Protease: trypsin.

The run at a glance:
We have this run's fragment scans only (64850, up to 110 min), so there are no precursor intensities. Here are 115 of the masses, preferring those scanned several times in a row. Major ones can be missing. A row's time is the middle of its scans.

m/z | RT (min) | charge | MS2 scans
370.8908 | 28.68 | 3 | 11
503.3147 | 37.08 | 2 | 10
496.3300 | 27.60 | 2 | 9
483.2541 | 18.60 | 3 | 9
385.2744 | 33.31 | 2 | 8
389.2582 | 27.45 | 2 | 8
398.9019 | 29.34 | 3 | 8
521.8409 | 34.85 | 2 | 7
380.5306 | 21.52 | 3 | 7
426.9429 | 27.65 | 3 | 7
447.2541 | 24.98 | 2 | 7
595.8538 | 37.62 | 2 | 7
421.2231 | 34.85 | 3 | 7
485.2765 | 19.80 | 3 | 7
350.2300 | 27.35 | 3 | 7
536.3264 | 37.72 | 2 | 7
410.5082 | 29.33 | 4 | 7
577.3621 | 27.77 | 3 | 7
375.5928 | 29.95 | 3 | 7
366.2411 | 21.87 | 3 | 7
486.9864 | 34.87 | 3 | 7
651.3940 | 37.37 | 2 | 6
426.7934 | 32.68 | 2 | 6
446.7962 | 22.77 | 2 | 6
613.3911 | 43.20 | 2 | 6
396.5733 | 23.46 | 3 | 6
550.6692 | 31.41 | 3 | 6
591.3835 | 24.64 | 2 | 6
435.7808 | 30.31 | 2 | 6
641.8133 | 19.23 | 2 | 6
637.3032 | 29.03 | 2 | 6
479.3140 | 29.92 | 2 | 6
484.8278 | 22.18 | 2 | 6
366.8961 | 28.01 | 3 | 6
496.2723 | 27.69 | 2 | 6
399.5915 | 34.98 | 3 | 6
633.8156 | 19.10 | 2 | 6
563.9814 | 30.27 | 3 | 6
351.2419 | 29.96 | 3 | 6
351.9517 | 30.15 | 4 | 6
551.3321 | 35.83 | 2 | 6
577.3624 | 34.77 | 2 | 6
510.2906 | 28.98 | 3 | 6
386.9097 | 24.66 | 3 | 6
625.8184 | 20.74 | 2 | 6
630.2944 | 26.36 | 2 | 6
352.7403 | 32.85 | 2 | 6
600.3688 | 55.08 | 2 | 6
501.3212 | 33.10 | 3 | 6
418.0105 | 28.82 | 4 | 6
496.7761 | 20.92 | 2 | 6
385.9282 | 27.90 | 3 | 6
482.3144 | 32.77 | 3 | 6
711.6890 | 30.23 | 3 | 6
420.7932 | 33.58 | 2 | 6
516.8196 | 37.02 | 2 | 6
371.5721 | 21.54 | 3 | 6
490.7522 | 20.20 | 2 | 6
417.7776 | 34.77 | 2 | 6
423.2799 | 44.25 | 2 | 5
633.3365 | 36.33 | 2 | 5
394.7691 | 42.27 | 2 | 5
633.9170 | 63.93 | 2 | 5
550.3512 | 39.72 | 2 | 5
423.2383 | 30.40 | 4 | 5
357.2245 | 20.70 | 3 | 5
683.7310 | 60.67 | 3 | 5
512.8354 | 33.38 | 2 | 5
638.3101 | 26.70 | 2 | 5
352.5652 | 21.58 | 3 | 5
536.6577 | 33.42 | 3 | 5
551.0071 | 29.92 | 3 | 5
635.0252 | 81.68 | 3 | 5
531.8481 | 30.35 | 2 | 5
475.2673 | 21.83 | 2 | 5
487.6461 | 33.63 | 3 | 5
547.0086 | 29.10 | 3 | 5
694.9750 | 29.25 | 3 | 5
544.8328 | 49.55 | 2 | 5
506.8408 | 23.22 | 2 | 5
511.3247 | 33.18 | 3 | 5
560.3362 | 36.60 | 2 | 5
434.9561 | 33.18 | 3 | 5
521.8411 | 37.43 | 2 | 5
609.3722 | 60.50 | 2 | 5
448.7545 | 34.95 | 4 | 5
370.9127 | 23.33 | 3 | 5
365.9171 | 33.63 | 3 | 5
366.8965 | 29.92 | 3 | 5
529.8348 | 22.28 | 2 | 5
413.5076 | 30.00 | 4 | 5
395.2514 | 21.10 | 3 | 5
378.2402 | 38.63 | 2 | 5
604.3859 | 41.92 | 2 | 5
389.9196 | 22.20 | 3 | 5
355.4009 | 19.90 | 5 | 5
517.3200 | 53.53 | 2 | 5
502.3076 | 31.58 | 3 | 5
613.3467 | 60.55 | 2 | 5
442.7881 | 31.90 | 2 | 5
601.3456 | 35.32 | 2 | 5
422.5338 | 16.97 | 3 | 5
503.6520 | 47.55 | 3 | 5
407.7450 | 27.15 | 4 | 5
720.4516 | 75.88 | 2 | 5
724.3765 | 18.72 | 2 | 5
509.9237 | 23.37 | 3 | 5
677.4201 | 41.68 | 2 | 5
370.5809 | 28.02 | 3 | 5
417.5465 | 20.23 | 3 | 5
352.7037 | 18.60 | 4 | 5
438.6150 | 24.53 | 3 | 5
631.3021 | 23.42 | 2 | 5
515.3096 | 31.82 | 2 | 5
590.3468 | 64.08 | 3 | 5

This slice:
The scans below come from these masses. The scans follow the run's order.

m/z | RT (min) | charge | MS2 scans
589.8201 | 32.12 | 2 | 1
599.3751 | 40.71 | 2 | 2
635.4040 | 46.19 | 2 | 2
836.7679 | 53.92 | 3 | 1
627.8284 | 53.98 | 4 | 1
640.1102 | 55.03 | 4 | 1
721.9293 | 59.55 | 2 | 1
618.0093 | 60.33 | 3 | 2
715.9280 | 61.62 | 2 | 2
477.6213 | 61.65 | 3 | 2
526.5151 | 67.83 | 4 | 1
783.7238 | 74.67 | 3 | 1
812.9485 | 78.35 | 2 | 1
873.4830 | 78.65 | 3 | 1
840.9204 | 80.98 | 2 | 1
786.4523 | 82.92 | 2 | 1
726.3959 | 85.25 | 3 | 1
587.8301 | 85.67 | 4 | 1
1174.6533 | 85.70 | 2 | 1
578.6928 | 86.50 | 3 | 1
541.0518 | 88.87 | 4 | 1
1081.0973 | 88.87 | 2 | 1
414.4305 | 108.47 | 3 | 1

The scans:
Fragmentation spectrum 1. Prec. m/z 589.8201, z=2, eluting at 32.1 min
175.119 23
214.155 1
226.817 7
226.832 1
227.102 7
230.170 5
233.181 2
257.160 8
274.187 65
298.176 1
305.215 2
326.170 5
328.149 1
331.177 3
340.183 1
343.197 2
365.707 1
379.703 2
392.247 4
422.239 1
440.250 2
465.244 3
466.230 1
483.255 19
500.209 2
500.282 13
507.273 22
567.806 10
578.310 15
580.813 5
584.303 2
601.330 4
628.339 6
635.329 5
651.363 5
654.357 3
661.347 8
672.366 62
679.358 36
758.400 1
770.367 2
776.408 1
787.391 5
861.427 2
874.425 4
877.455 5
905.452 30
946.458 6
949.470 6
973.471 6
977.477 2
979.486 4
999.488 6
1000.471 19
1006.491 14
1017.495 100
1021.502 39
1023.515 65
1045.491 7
First choice: [+304.2071]-SDATPEVR - 0.99
Fragment assignments: y1 (175.119), internal PE (227.102), y2-NH3 (257.160), y2 (274.187), tag ion (305.215), internal PEV (326.170), internal TPE (328.149), b1 (392.247), y4-NH3 (483.255), y4 (500.282), b2 (507.273), b3 (578.310), p-H2O++ (580.813), y5-NH3 (584.303), y5 (601.330), a4 (651.363), y6-H2O (654.357), b4-H2O (661.347), y6 (672.366), b4 (679.358), b5-H2O (758.400), y7-NH3 (770.367), b5 (776.408), y7 (787.391), a6 (877.455), b6 (905.452)

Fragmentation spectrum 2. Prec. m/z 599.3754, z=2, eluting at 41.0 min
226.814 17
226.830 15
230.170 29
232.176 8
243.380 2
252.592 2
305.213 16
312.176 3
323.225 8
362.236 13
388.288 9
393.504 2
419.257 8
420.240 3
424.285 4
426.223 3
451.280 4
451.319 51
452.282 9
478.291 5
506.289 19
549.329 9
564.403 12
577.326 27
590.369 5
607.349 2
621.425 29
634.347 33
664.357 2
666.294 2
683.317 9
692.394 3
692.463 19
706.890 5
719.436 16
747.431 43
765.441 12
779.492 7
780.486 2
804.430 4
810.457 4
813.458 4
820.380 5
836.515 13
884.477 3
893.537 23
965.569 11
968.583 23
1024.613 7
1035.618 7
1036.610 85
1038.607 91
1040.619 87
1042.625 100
First choice: [+304.2071]-GGSAGLK[+304.2071] - 0.99
Fragment assignments: tag ion (305.213), b1 (362.236), b2 (419.257), y1 (451.319), a3 (478.291), b3 (506.289), a4 (549.329), y2 (564.403), b4 (577.326), p-H2O++ (590.369), y3 (621.425), b5 (634.347), y4 (692.463), a6 (719.436), b6 (747.431), y5 (779.492), y6 (836.515)

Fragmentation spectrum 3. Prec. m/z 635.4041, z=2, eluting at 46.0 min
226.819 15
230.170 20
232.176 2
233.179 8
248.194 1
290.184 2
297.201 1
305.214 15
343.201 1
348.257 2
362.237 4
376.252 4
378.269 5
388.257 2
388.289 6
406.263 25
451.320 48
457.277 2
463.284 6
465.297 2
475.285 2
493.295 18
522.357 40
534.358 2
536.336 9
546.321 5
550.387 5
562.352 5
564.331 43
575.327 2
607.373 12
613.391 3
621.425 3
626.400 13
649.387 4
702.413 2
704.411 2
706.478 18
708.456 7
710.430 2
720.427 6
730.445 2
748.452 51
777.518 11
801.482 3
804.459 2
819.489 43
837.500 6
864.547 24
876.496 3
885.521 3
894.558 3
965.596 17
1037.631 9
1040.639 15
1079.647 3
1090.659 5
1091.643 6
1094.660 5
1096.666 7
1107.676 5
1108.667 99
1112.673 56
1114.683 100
First choice: [+304.2071]-TSAALAK[+304.2071] - 0.95
Fragment assignments: tag ion (305.214), internal SAAL (343.201), a1 (378.269), b1 (406.263), y1 (451.320), a2 (465.297), b2-H2O (475.285), b2 (493.295), y2 (522.357), a3 (536.336), b3-H2O (546.321), b3 (564.331), p-H2O++ (626.400), y4 (706.478), b5-H2O (730.445), b5 (748.452), y5 (777.518), b6-H2O (801.482), b6 (819.489), y6 (864.547)

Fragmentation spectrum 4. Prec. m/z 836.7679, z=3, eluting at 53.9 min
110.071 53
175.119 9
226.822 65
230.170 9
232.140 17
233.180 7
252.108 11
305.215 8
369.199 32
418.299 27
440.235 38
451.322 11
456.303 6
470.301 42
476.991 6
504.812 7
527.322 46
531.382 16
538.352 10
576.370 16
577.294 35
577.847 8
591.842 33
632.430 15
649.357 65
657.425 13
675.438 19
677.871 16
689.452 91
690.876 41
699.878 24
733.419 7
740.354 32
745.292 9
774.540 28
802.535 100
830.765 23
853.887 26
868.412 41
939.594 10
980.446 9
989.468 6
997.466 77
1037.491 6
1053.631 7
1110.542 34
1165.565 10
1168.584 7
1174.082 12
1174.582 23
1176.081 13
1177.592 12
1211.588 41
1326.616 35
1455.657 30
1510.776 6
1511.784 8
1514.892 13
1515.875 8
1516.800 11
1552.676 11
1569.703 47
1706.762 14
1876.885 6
First choice: [+304.2071]-LLTGIHNEDTIEQYHAHGR - 0.99
Fragment assignments: imm H (110.071), y1 (175.119), y2 (232.140), internal HN (252.108), tag ion (305.215), y3 (369.199), b1 (418.299), y4 (440.235), b6++ (470.301), b7++ (527.322), b2 (531.382), y5 (577.294), b8++ (591.842), b3 (632.430), b9++ (649.357), b4 (689.452), b10-H2O++ (690.876), b10++ (699.878), y6 (740.354), a5 (774.540), b5 (802.535), p-H2O+++ (830.765), y14++ (853.887), y7 (868.412), b6 (939.594), y17++ (989.468), y8 (997.466), y18-NH3++ (1037.491), b7 (1053.631), y9 (1110.542), y10 (1211.588), y11 (1326.616), y12 (1455.657), y13-NH3 (1552.676), y13 (1569.703), y14 (1706.762)

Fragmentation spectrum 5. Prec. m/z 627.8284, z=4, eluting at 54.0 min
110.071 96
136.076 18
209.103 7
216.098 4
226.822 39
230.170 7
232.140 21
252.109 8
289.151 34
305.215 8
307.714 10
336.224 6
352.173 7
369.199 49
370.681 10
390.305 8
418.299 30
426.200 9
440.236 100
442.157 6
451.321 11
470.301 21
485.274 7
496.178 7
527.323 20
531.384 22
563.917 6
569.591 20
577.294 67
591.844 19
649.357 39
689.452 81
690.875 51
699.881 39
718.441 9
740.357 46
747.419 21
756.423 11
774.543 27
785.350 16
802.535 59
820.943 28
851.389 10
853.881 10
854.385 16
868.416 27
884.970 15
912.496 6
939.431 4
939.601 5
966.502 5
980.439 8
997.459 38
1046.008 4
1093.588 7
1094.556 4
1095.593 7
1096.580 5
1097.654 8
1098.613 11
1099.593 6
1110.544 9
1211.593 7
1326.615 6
The same neutral mass as scan 4, in a different charge state and at about the same time. Shared peaks include that scan's y5, y6, y7, y8, y9, y10, y11 and y14++.
First choice: [+304.2071]-LLTGIHNEDTIEQYHAHGR - 0.99
Fragment assignments: imm H (110.071), imm Y (136.076), internal HA (209.103), y2 (232.140), internal HN (252.109), y5++ (289.151), tag ion (305.215), y3-NH3 (352.173), y3 (369.199), y6++ (370.681), a1 (390.305), b1 (418.299), y7-NH3++ (426.200), y4 (440.236), b6++ (470.301), internal HNED (496.178), b7++ (527.323), b2 (531.384), y14+++ (569.591), y5 (577.294), b8++ (591.844), b9++ (649.357), b4 (689.452), b10-H2O++ (690.875), b10++ (699.881), y6 (740.357), b11-H2O++ (747.419), b11++ (756.423), a5 (774.543), y13++ (785.350), b5 (802.535), b12++ (820.943), y7-NH3 (851.389), y14++ (853.881), y14++ isotope (854.385), y7 (868.416), b13++ (884.970), b6 (939.601), b14++ (966.502), y8-NH3 (980.439), y8 (997.459), y18++ (1046.008), y9 (1110.544), y10 (1211.593), y11 (1326.615)

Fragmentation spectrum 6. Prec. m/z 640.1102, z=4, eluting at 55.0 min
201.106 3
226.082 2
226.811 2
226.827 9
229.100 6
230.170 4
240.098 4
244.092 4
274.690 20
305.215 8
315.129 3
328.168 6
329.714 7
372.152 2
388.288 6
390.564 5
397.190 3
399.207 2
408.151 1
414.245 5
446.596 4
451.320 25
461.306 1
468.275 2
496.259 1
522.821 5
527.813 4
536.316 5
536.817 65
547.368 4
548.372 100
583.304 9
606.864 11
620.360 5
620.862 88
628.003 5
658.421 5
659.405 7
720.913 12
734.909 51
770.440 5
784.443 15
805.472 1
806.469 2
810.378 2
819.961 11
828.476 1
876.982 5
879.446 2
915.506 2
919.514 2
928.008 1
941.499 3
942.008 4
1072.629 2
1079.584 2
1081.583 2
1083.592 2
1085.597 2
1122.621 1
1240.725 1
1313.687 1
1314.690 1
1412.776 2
First choice: [+304.2071]-YDGK[+304.2071]PAPMVANEQPK[+304.2071] - 0.99
Fragment assignments: internal PM-CO (201.106), internal NE-H2O (226.082), internal PM (229.100), internal NE (244.092), y2++ (274.690), tag ion (305.215), internal ANE (315.129), internal PMV (328.168), internal NEQ (372.152), internal PAPM (397.190), internal APMV (399.207), y1 (451.320), b1 (468.275), internal PAPMV (496.259), b4-H2O++ (527.813), b4++ (536.817), y2 (548.372), b2 (583.304), b6++ (620.862), y3-H2O (658.421), y3-NH3 (659.405), b8++ (734.909), b9++ (784.443), y4 (805.472), b10++ (819.961), b11++ (876.982), y5 (919.514), b12++ (941.499), b12++ isotope (942.008), b4 (1072.629), b6 (1240.725)

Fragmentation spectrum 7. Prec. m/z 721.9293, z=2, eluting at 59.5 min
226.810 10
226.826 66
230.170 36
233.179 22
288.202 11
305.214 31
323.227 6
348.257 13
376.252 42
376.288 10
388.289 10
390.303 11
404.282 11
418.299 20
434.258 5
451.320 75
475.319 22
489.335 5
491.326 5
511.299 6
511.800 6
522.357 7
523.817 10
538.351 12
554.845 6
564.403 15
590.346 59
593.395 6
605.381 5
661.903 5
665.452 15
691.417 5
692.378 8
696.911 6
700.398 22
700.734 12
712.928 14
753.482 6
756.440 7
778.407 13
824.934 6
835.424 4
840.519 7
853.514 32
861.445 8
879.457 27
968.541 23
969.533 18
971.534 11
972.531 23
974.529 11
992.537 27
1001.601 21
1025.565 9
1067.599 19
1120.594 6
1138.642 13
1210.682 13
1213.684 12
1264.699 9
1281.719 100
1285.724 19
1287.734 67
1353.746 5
First choice: [+304.2071]-AVDMGTIK[+304.2071] - 0.99
Fragment assignments: tag ion (305.214), a1 (348.257), b1 (376.252), y1 (451.320), b2 (475.319), y2 (564.403), b3 (590.346), y3 (665.452), p-H2O++ (712.928), b5 (778.407), y5 (853.514), b6-H2O (861.445), b6 (879.457), y6 (968.541), b7-H2O (974.529), b7 (992.537), y7 (1067.599)

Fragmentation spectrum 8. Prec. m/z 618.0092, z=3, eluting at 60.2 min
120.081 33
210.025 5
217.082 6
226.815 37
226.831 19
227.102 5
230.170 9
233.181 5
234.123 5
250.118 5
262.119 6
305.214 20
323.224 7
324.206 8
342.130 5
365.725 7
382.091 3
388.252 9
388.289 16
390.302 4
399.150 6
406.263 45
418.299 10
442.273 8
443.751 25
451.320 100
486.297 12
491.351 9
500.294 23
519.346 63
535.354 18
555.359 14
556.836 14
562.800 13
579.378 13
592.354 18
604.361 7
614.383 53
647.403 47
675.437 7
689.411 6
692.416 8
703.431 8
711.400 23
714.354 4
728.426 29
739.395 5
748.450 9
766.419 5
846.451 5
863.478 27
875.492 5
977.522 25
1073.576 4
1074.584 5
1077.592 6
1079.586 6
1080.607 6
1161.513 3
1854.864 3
First choice: [+304.2071]-TLQTDNFNYK[+304.2071] - 0.99
Fragment assignments: imm F (120.081), internal TD (217.082), internal NF-CO (234.123), internal NF (262.119), tag ion (305.214), b1 (406.263), y1 (451.320), a2 (491.351), b2 (519.346), y2 (614.383), b3 (647.403), y3-NH3 (711.400), y3 (728.426), b4 (748.450), b5-NH3 (846.451), b5 (863.478), y4 (875.492), b6 (977.522)

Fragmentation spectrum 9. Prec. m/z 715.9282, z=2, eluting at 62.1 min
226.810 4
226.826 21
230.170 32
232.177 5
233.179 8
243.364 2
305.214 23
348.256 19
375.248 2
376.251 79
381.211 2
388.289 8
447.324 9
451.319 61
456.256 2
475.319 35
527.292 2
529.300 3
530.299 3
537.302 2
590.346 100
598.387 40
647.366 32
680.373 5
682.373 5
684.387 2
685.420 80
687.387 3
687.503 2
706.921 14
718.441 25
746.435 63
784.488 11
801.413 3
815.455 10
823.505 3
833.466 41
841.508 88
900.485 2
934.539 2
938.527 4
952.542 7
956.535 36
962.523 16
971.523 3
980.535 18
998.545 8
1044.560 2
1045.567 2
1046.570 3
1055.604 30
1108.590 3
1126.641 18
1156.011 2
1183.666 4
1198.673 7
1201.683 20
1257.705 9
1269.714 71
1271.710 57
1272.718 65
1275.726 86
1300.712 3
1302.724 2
First choice: [+304.2071]-AVDGVSFK[+304.2071] - 0.99
Fragment assignments: tag ion (305.214), a1 (348.256), b1 (376.251), a2 (447.324), y1 (451.319), b2 (475.319), b3 (590.346), y2 (598.387), b4 (647.366), y3 (685.420), p-H2O++ (706.921), a5 (718.441), b5 (746.435), y4 (784.488), b6-H2O (815.455), y5-H2O (823.505), b6 (833.466), y5 (841.508), y6-H2O (938.527), a7 (952.542), y6 (956.535), b7-H2O (962.523), b7 (980.535), y7 (1055.604)

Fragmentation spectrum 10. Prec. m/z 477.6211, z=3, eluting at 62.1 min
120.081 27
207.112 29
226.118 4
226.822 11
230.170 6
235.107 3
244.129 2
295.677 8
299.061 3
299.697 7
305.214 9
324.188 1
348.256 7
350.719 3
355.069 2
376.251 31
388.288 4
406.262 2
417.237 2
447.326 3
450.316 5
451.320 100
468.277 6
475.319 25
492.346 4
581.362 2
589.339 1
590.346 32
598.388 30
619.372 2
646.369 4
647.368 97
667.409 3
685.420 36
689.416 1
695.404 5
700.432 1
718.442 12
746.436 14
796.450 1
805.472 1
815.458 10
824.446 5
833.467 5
Same neutral mass as scan 9, at another charge and at about the same time. Shared peaks include scan 9's b2, b3, b4, b5, b6, y1, y2 and y3.
First choice: [+304.2071]-AVDGVSFK[+304.2071] - 0.99
Fragment assignments: imm F (120.081), internal SF-CO (207.112), internal GVS-H2O (226.118), internal SF (235.107), internal GVS (244.129), y2++ (299.697), tag ion (305.214), a1 (348.256), b1 (376.251), a2 (447.326), y1 (451.320), b2 (475.319), y2-NH3 (581.362), b3 (590.346), y2 (598.388), a4 (619.372), b4 (647.368), y3-H2O (667.409), y3 (685.420), a5 (718.442), b5 (746.436), a6 (805.472), b6-H2O (815.458), b6 (833.467)

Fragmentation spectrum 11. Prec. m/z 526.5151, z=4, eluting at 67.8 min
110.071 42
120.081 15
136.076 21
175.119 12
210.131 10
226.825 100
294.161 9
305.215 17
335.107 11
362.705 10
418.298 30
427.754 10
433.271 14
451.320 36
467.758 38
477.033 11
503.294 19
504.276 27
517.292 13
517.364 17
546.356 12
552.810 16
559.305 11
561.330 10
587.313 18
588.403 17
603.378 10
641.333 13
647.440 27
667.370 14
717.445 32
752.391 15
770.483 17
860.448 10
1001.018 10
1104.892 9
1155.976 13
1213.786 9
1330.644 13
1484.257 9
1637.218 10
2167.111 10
First choice: [+304.2071]-LVAEHFDWC[+57.0215]HTIDR - 0.99
Fragment assignments: imm H (110.071), imm F (120.081), y1 (175.119), tag ion (305.215), b1 (418.298), b5++ (427.754), y4 (504.276), b2 (517.364), b3 (588.403), y5 (641.333), b4 (717.445)

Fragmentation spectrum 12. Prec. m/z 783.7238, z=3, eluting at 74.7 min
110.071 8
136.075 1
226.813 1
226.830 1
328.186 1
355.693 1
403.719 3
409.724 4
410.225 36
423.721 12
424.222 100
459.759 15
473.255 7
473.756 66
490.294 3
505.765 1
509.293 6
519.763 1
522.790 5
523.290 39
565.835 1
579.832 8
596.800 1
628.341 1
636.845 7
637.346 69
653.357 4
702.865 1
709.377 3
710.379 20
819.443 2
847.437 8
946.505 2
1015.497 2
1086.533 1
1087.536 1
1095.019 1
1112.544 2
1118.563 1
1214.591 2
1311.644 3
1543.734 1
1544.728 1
First choice: [+304.2071]-RETDTMPGAAGSSWYFLR - 0.90
Fragment assignments: imm Y (136.075), b4++ (403.719), b6++ (519.763), b8++ (596.800), y8 (1015.497), y9 (1086.533), y9 isotope (1087.536), y11 (1214.591), y12 (1311.644), y14 (1543.734), y14 isotope (1544.728)

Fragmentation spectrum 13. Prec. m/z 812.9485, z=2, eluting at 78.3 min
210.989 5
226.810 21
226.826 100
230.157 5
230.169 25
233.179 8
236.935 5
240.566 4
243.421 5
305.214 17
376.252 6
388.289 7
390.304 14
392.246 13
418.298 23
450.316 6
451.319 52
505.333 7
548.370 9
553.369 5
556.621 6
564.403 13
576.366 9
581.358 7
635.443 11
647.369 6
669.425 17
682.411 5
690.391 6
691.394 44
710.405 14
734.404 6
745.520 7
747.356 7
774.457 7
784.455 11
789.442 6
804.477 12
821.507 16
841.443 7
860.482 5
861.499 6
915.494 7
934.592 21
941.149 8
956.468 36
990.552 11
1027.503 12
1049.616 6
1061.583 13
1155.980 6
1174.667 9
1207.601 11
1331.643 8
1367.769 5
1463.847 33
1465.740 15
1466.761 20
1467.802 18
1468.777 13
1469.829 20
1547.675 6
First choice: [+304.2071]-LYEMDAFK[+304.2071] - 0.99
Fragment assignments: tag ion (305.214), a1 (390.304), b1 (418.298), y1 (451.319), a2 (553.369), b2 (581.358), y3 (669.425), a3 (682.411), b3 (710.405), y4 (784.455), b4 (841.443), y5 (915.494), b5 (956.468), b6 (1027.503), y7 (1207.601)
Likely also present: [+304.2071]-SLADIGEALK[+304.2071], charge 2, m/z 812.99; its peaks: b2 (505.333), y2 (564.403), b3 (576.366), y3 (635.443), b4 (691.394), b5 (804.477), y5 (821.507), b6 (861.499), y6 (934.592), y7 (1049.616), b8 (1061.583), b9 (1174.667)

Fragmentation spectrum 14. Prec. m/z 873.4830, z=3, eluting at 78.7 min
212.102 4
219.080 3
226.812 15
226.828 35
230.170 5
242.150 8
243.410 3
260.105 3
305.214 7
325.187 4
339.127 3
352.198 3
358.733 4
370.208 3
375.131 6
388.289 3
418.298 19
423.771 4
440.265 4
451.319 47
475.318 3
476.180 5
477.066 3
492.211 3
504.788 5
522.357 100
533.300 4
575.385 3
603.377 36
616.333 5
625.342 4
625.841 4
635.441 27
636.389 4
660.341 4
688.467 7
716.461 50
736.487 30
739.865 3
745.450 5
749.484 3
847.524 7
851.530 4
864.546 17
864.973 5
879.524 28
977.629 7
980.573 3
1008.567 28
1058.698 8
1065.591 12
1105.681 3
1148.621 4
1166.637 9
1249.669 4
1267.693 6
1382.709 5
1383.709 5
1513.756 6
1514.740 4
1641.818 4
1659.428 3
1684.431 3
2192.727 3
First choice: [+304.2071]-IGQIYEGTTN[+0.9840]MQLQTIAK[+304.2071] - 0.98
Fragment assignments: internal QI (242.150), internal MQ (260.105), tag ion (305.214), internal QLQ (370.208), internal N[+0.9840]MQ (375.131), b1 (418.298), y5-H2O++ (423.771), y1 (451.319), b2 (475.318), internal TN[+0.9840]MQ (476.180), y2 (522.357), a3 (575.385), b3 (603.377), y3 (635.441), a4 (688.467), b4 (716.461), y4 (736.487), y5-NH3 (847.524), a5 (851.530), y5 (864.546), b5 (879.524), y6 (977.629), a6 (980.573), b6 (1008.567), b7 (1065.591), y7 (1105.681), b8-H2O (1148.621), b8 (1166.637), b9-H2O (1249.669), b9 (1267.693), b10 (1382.709), b10 isotope (1383.709), b11 (1513.756), b12 (1641.818)

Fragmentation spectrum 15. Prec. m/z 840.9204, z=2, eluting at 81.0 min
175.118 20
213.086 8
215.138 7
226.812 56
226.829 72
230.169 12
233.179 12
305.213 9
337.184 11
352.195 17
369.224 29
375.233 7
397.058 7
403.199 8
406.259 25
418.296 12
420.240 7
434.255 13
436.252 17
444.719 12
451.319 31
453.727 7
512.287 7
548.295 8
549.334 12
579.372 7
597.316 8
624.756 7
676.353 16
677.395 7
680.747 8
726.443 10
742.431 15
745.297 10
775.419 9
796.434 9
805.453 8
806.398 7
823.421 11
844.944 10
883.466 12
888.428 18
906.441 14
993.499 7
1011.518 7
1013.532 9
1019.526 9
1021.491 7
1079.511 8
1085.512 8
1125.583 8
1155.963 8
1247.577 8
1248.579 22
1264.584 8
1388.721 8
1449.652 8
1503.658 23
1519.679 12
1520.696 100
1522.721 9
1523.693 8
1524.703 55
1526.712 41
First choice: [+304.2071]-EYFNYGWLER - 0.85; alternatively [+304.2071]-EYFNYGWIER - 0.05
Leucine and isoleucine cannot be told apart here.
Fragment assignments (best match): y1 (175.118), tag ion (305.213), y6-H2O++ (403.199), a1 (406.259), b1 (434.255), b2 (597.316), a5 (993.499), b5 (1021.491), y9 (1247.577), b7 (1264.584)
Likely also present: [+304.2071]-DQQETLLTYLQSGNLHSLR, charge 3, m/z 840.78; its peaks: y3 (375.233), b2 (548.295), b3 (676.353), y7 (796.434), y8 (883.466), b5 (906.441), b6 (1019.526), y12 (1388.721)

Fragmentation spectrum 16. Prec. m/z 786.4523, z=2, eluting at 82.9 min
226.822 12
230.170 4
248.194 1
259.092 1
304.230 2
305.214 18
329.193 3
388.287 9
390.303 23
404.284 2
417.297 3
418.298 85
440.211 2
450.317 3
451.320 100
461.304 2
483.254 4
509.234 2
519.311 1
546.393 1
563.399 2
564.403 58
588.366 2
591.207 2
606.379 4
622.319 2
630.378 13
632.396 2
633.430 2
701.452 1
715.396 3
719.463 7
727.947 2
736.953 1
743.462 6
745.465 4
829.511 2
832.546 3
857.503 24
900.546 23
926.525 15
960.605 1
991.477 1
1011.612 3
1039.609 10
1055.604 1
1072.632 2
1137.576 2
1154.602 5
First choice: [+304.2071]-LPDLNC[+47.9847]LK[+304.2071] - 0.90
Fragment assignments: tag ion (305.214), a1 (390.303), b1 (418.298), internal PDLN (440.211), y1 (451.320), y2-H2O (546.393), y2 (564.403), internal PDLNC[+47.9847] (591.207), b3 (630.378), y3 (715.396), b4 (743.462), a5 (829.511), b5 (857.503), b6-NH3 (991.477), y7-NH3 (1137.576), y7 (1154.602)

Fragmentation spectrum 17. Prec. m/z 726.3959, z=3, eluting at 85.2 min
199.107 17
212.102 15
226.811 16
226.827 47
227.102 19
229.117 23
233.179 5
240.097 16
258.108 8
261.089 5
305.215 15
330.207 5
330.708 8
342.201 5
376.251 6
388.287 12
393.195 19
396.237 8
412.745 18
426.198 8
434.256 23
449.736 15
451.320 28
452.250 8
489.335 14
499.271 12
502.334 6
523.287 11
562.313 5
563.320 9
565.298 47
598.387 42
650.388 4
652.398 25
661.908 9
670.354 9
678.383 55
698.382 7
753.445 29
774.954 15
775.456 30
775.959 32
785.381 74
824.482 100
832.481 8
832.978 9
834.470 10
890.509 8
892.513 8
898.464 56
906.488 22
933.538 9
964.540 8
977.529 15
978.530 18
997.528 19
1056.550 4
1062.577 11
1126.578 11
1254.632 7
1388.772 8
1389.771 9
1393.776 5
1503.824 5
First choice: [+304.2071]-M[+15.9949]AFDLVEQVPEFK[+304.2071] - 0.99
Fragment assignments: tag ion (305.215), internal LVE (342.201), y4++ (412.745), y1 (451.320), b1 (452.250), b2 (523.287), y2 (598.387), b3 (670.354), b4 (785.381), y4 (824.482), b5-CH4SO (834.470), b5 (898.464), b6-CH4SO (933.538), b6 (997.528), b7-CH4SO (1062.577), b7 (1126.578), b8 (1254.632)
Likely also present: [+304.2071]-EMLLDAMENPEK[+304.2071]YPQLTIR, charge 4, m/z 725.64; its peaks: y4 (502.334), b2 (565.298), b3 (678.383), y7 (890.509), b5 (906.488), b6 (977.529)

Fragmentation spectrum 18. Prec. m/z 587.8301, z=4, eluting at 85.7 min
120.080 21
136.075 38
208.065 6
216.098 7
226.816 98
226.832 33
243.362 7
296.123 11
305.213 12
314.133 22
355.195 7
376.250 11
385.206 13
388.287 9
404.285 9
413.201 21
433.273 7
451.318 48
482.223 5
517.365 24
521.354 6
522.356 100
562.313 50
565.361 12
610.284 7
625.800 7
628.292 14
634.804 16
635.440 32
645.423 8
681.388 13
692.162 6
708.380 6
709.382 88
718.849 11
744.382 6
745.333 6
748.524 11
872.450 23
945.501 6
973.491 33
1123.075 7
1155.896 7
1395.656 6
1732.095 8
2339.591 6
First choice: [+304.2071]-AGEFYTPSEVSQLLAK[+304.2071] - 0.99
Fragment assignments: imm F (120.080), imm Y (136.075), internal SQ (216.098), internal PSE-H2O (296.123), tag ion (305.213), internal PSE (314.133), b1 (376.250), internal PSEV (413.201), b2 (433.273), y1 (451.318), y2 (522.356), b3 (562.313), internal PSEVSQ (628.292), y3 (635.440), a4 (681.388), b4 (709.382), y4 (748.524), b5 (872.450), a6 (945.501), b6 (973.491)

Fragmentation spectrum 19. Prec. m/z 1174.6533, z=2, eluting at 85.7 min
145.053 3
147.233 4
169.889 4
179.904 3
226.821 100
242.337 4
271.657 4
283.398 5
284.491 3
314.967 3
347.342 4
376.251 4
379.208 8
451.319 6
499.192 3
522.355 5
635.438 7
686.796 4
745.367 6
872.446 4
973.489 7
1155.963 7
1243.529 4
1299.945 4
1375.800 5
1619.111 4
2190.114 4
Same neutral mass as scan 18, at another charge and at about the same time. Recurring here: that scan's b1, b5, b6, y1, y2 and y3.
First choice: [+304.2071]-AGEFYTPSEVSQLLAK[+304.2071] - 0.90
Fragment assignments: b1 (376.251), y1 (451.319), y2 (522.355), y3 (635.438), b5 (872.446), b6 (973.489), y10 (1375.800)

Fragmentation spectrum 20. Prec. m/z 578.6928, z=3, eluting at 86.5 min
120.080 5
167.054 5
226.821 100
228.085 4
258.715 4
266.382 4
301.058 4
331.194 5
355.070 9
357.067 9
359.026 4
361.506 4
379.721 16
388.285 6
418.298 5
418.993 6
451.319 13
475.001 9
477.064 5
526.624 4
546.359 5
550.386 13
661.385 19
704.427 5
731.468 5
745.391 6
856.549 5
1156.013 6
First choice: [+304.2071]-LQDPLAELVK[+304.2071] - 0.99
Fragment assignments: b1 (418.298), y1 (451.319), b2 (546.359), y2 (550.386), b3 (661.385)

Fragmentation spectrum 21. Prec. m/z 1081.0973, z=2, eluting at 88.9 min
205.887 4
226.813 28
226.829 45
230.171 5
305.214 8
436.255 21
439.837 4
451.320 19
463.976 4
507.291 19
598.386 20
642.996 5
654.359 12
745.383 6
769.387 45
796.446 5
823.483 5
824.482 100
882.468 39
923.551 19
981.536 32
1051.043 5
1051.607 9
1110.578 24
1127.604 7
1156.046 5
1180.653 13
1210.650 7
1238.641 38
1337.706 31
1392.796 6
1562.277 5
Compared with scan 17, this peptide measures about 15.99 Da lighter. Recurring here: that scan's y1, y2 and y4. Shifted by that mass: scan 17's b1 to 436.255, b2 to 507.291, b3 to 654.359, b4 to 769.387, b5 to 882.468.
First choice: [+304.2071]-MAFDLVEQVPEFK[+304.2071] - 0.99
Fragment assignments: tag ion (305.214), b1 (436.255), y1 (451.320), b2 (507.291), y2 (598.386), b3 (654.359), b4 (769.387), y4 (824.482), b5 (882.468), y5 (923.551), b6 (981.536), y6 (1051.607), b7 (1110.578), y7 (1180.653), a8 (1210.650), b8 (1238.641), b9 (1337.706), y9 (1392.796)

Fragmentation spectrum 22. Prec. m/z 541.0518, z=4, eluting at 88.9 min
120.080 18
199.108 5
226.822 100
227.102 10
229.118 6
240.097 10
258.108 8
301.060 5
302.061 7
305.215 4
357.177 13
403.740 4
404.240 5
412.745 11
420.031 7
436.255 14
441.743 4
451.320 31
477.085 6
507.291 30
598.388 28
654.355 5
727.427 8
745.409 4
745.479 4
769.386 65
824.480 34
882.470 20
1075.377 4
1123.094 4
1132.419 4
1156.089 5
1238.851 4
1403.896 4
The same neutral mass as scan 21, in a different charge state and at about the same time. The peaks in common include that scan's b1, b2, b3, b4, b5, y1, y2 and y4.
First choice: [+304.2071]-MAFDLVEQVPEFK[+304.2071] - 0.99
Fragment assignments: imm F (120.080), internal PE-CO (199.108), internal PE (227.102), internal DL (229.118), internal EQ-H2O (240.097), internal EQ (258.108), tag ion (305.215), internal VEQ (357.177), y4-H2O++ (403.740), y4++ (412.745), b1 (436.255), y1 (451.320), b2 (507.291), y2 (598.388), b3 (654.355), y3 (727.427), y10-H2O++ (745.409), b4 (769.386), y4 (824.480), b5 (882.470)

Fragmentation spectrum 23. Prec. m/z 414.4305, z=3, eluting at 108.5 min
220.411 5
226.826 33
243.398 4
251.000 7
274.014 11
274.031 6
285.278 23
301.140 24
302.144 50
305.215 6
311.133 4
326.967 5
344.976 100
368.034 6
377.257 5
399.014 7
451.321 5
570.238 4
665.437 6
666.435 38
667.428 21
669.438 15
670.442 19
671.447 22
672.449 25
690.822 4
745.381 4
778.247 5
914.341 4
First choice: no reliable match

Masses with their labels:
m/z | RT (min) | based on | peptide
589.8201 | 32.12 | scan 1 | [+304.2071]-SDATPEVR
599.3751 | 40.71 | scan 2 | [+304.2071]-GGSAGLK[+304.2071]
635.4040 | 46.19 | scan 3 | [+304.2071]-TSAALAK[+304.2071]
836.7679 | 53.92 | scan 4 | [+304.2071]-LLTGIHNEDTIEQYHAHGR
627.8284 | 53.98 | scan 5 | [+304.2071]-LLTGIHNEDTIEQYHAHGR
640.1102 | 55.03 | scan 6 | [+304.2071]-YDGK[+304.2071]PAPMVANEQPK[+304.2071]
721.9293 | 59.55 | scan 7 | [+304.2071]-AVDMGTIK[+304.2071]
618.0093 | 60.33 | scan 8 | [+304.2071]-TLQTDNFNYK[+304.2071]
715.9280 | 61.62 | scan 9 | [+304.2071]-AVDGVSFK[+304.2071]
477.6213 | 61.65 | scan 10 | [+304.2071]-AVDGVSFK[+304.2071]
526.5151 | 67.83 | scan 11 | [+304.2071]-LVAEHFDWC[+57.0215]HTIDR
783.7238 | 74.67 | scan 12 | [+304.2071]-RETDTMPGAAGSSWYFLR
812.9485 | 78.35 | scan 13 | [+304.2071]-LYEMDAFK[+304.2071]
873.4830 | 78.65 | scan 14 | [+304.2071]-IGQIYEGTTN[+0.9840]MQLQTIAK[+304.2071]
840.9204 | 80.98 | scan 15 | [+304.2071]-EYFNYGWLER
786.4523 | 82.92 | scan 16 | [+304.2071]-LPDLNC[+47.9847]LK[+304.2071]
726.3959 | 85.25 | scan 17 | [+304.2071]-M[+15.9949]AFDLVEQVPEFK[+304.2071]
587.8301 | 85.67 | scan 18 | [+304.2071]-AGEFYTPSEVSQLLAK[+304.2071]
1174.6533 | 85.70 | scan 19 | [+304.2071]-AGEFYTPSEVSQLLAK[+304.2071]
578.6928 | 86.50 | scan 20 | [+304.2071]-LQDPLAELVK[+304.2071]
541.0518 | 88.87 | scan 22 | [+304.2071]-MAFDLVEQVPEFK[+304.2071]
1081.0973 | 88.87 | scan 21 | [+304.2071]-MAFDLVEQVPEFK[+304.2071]
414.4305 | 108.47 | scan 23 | unassigned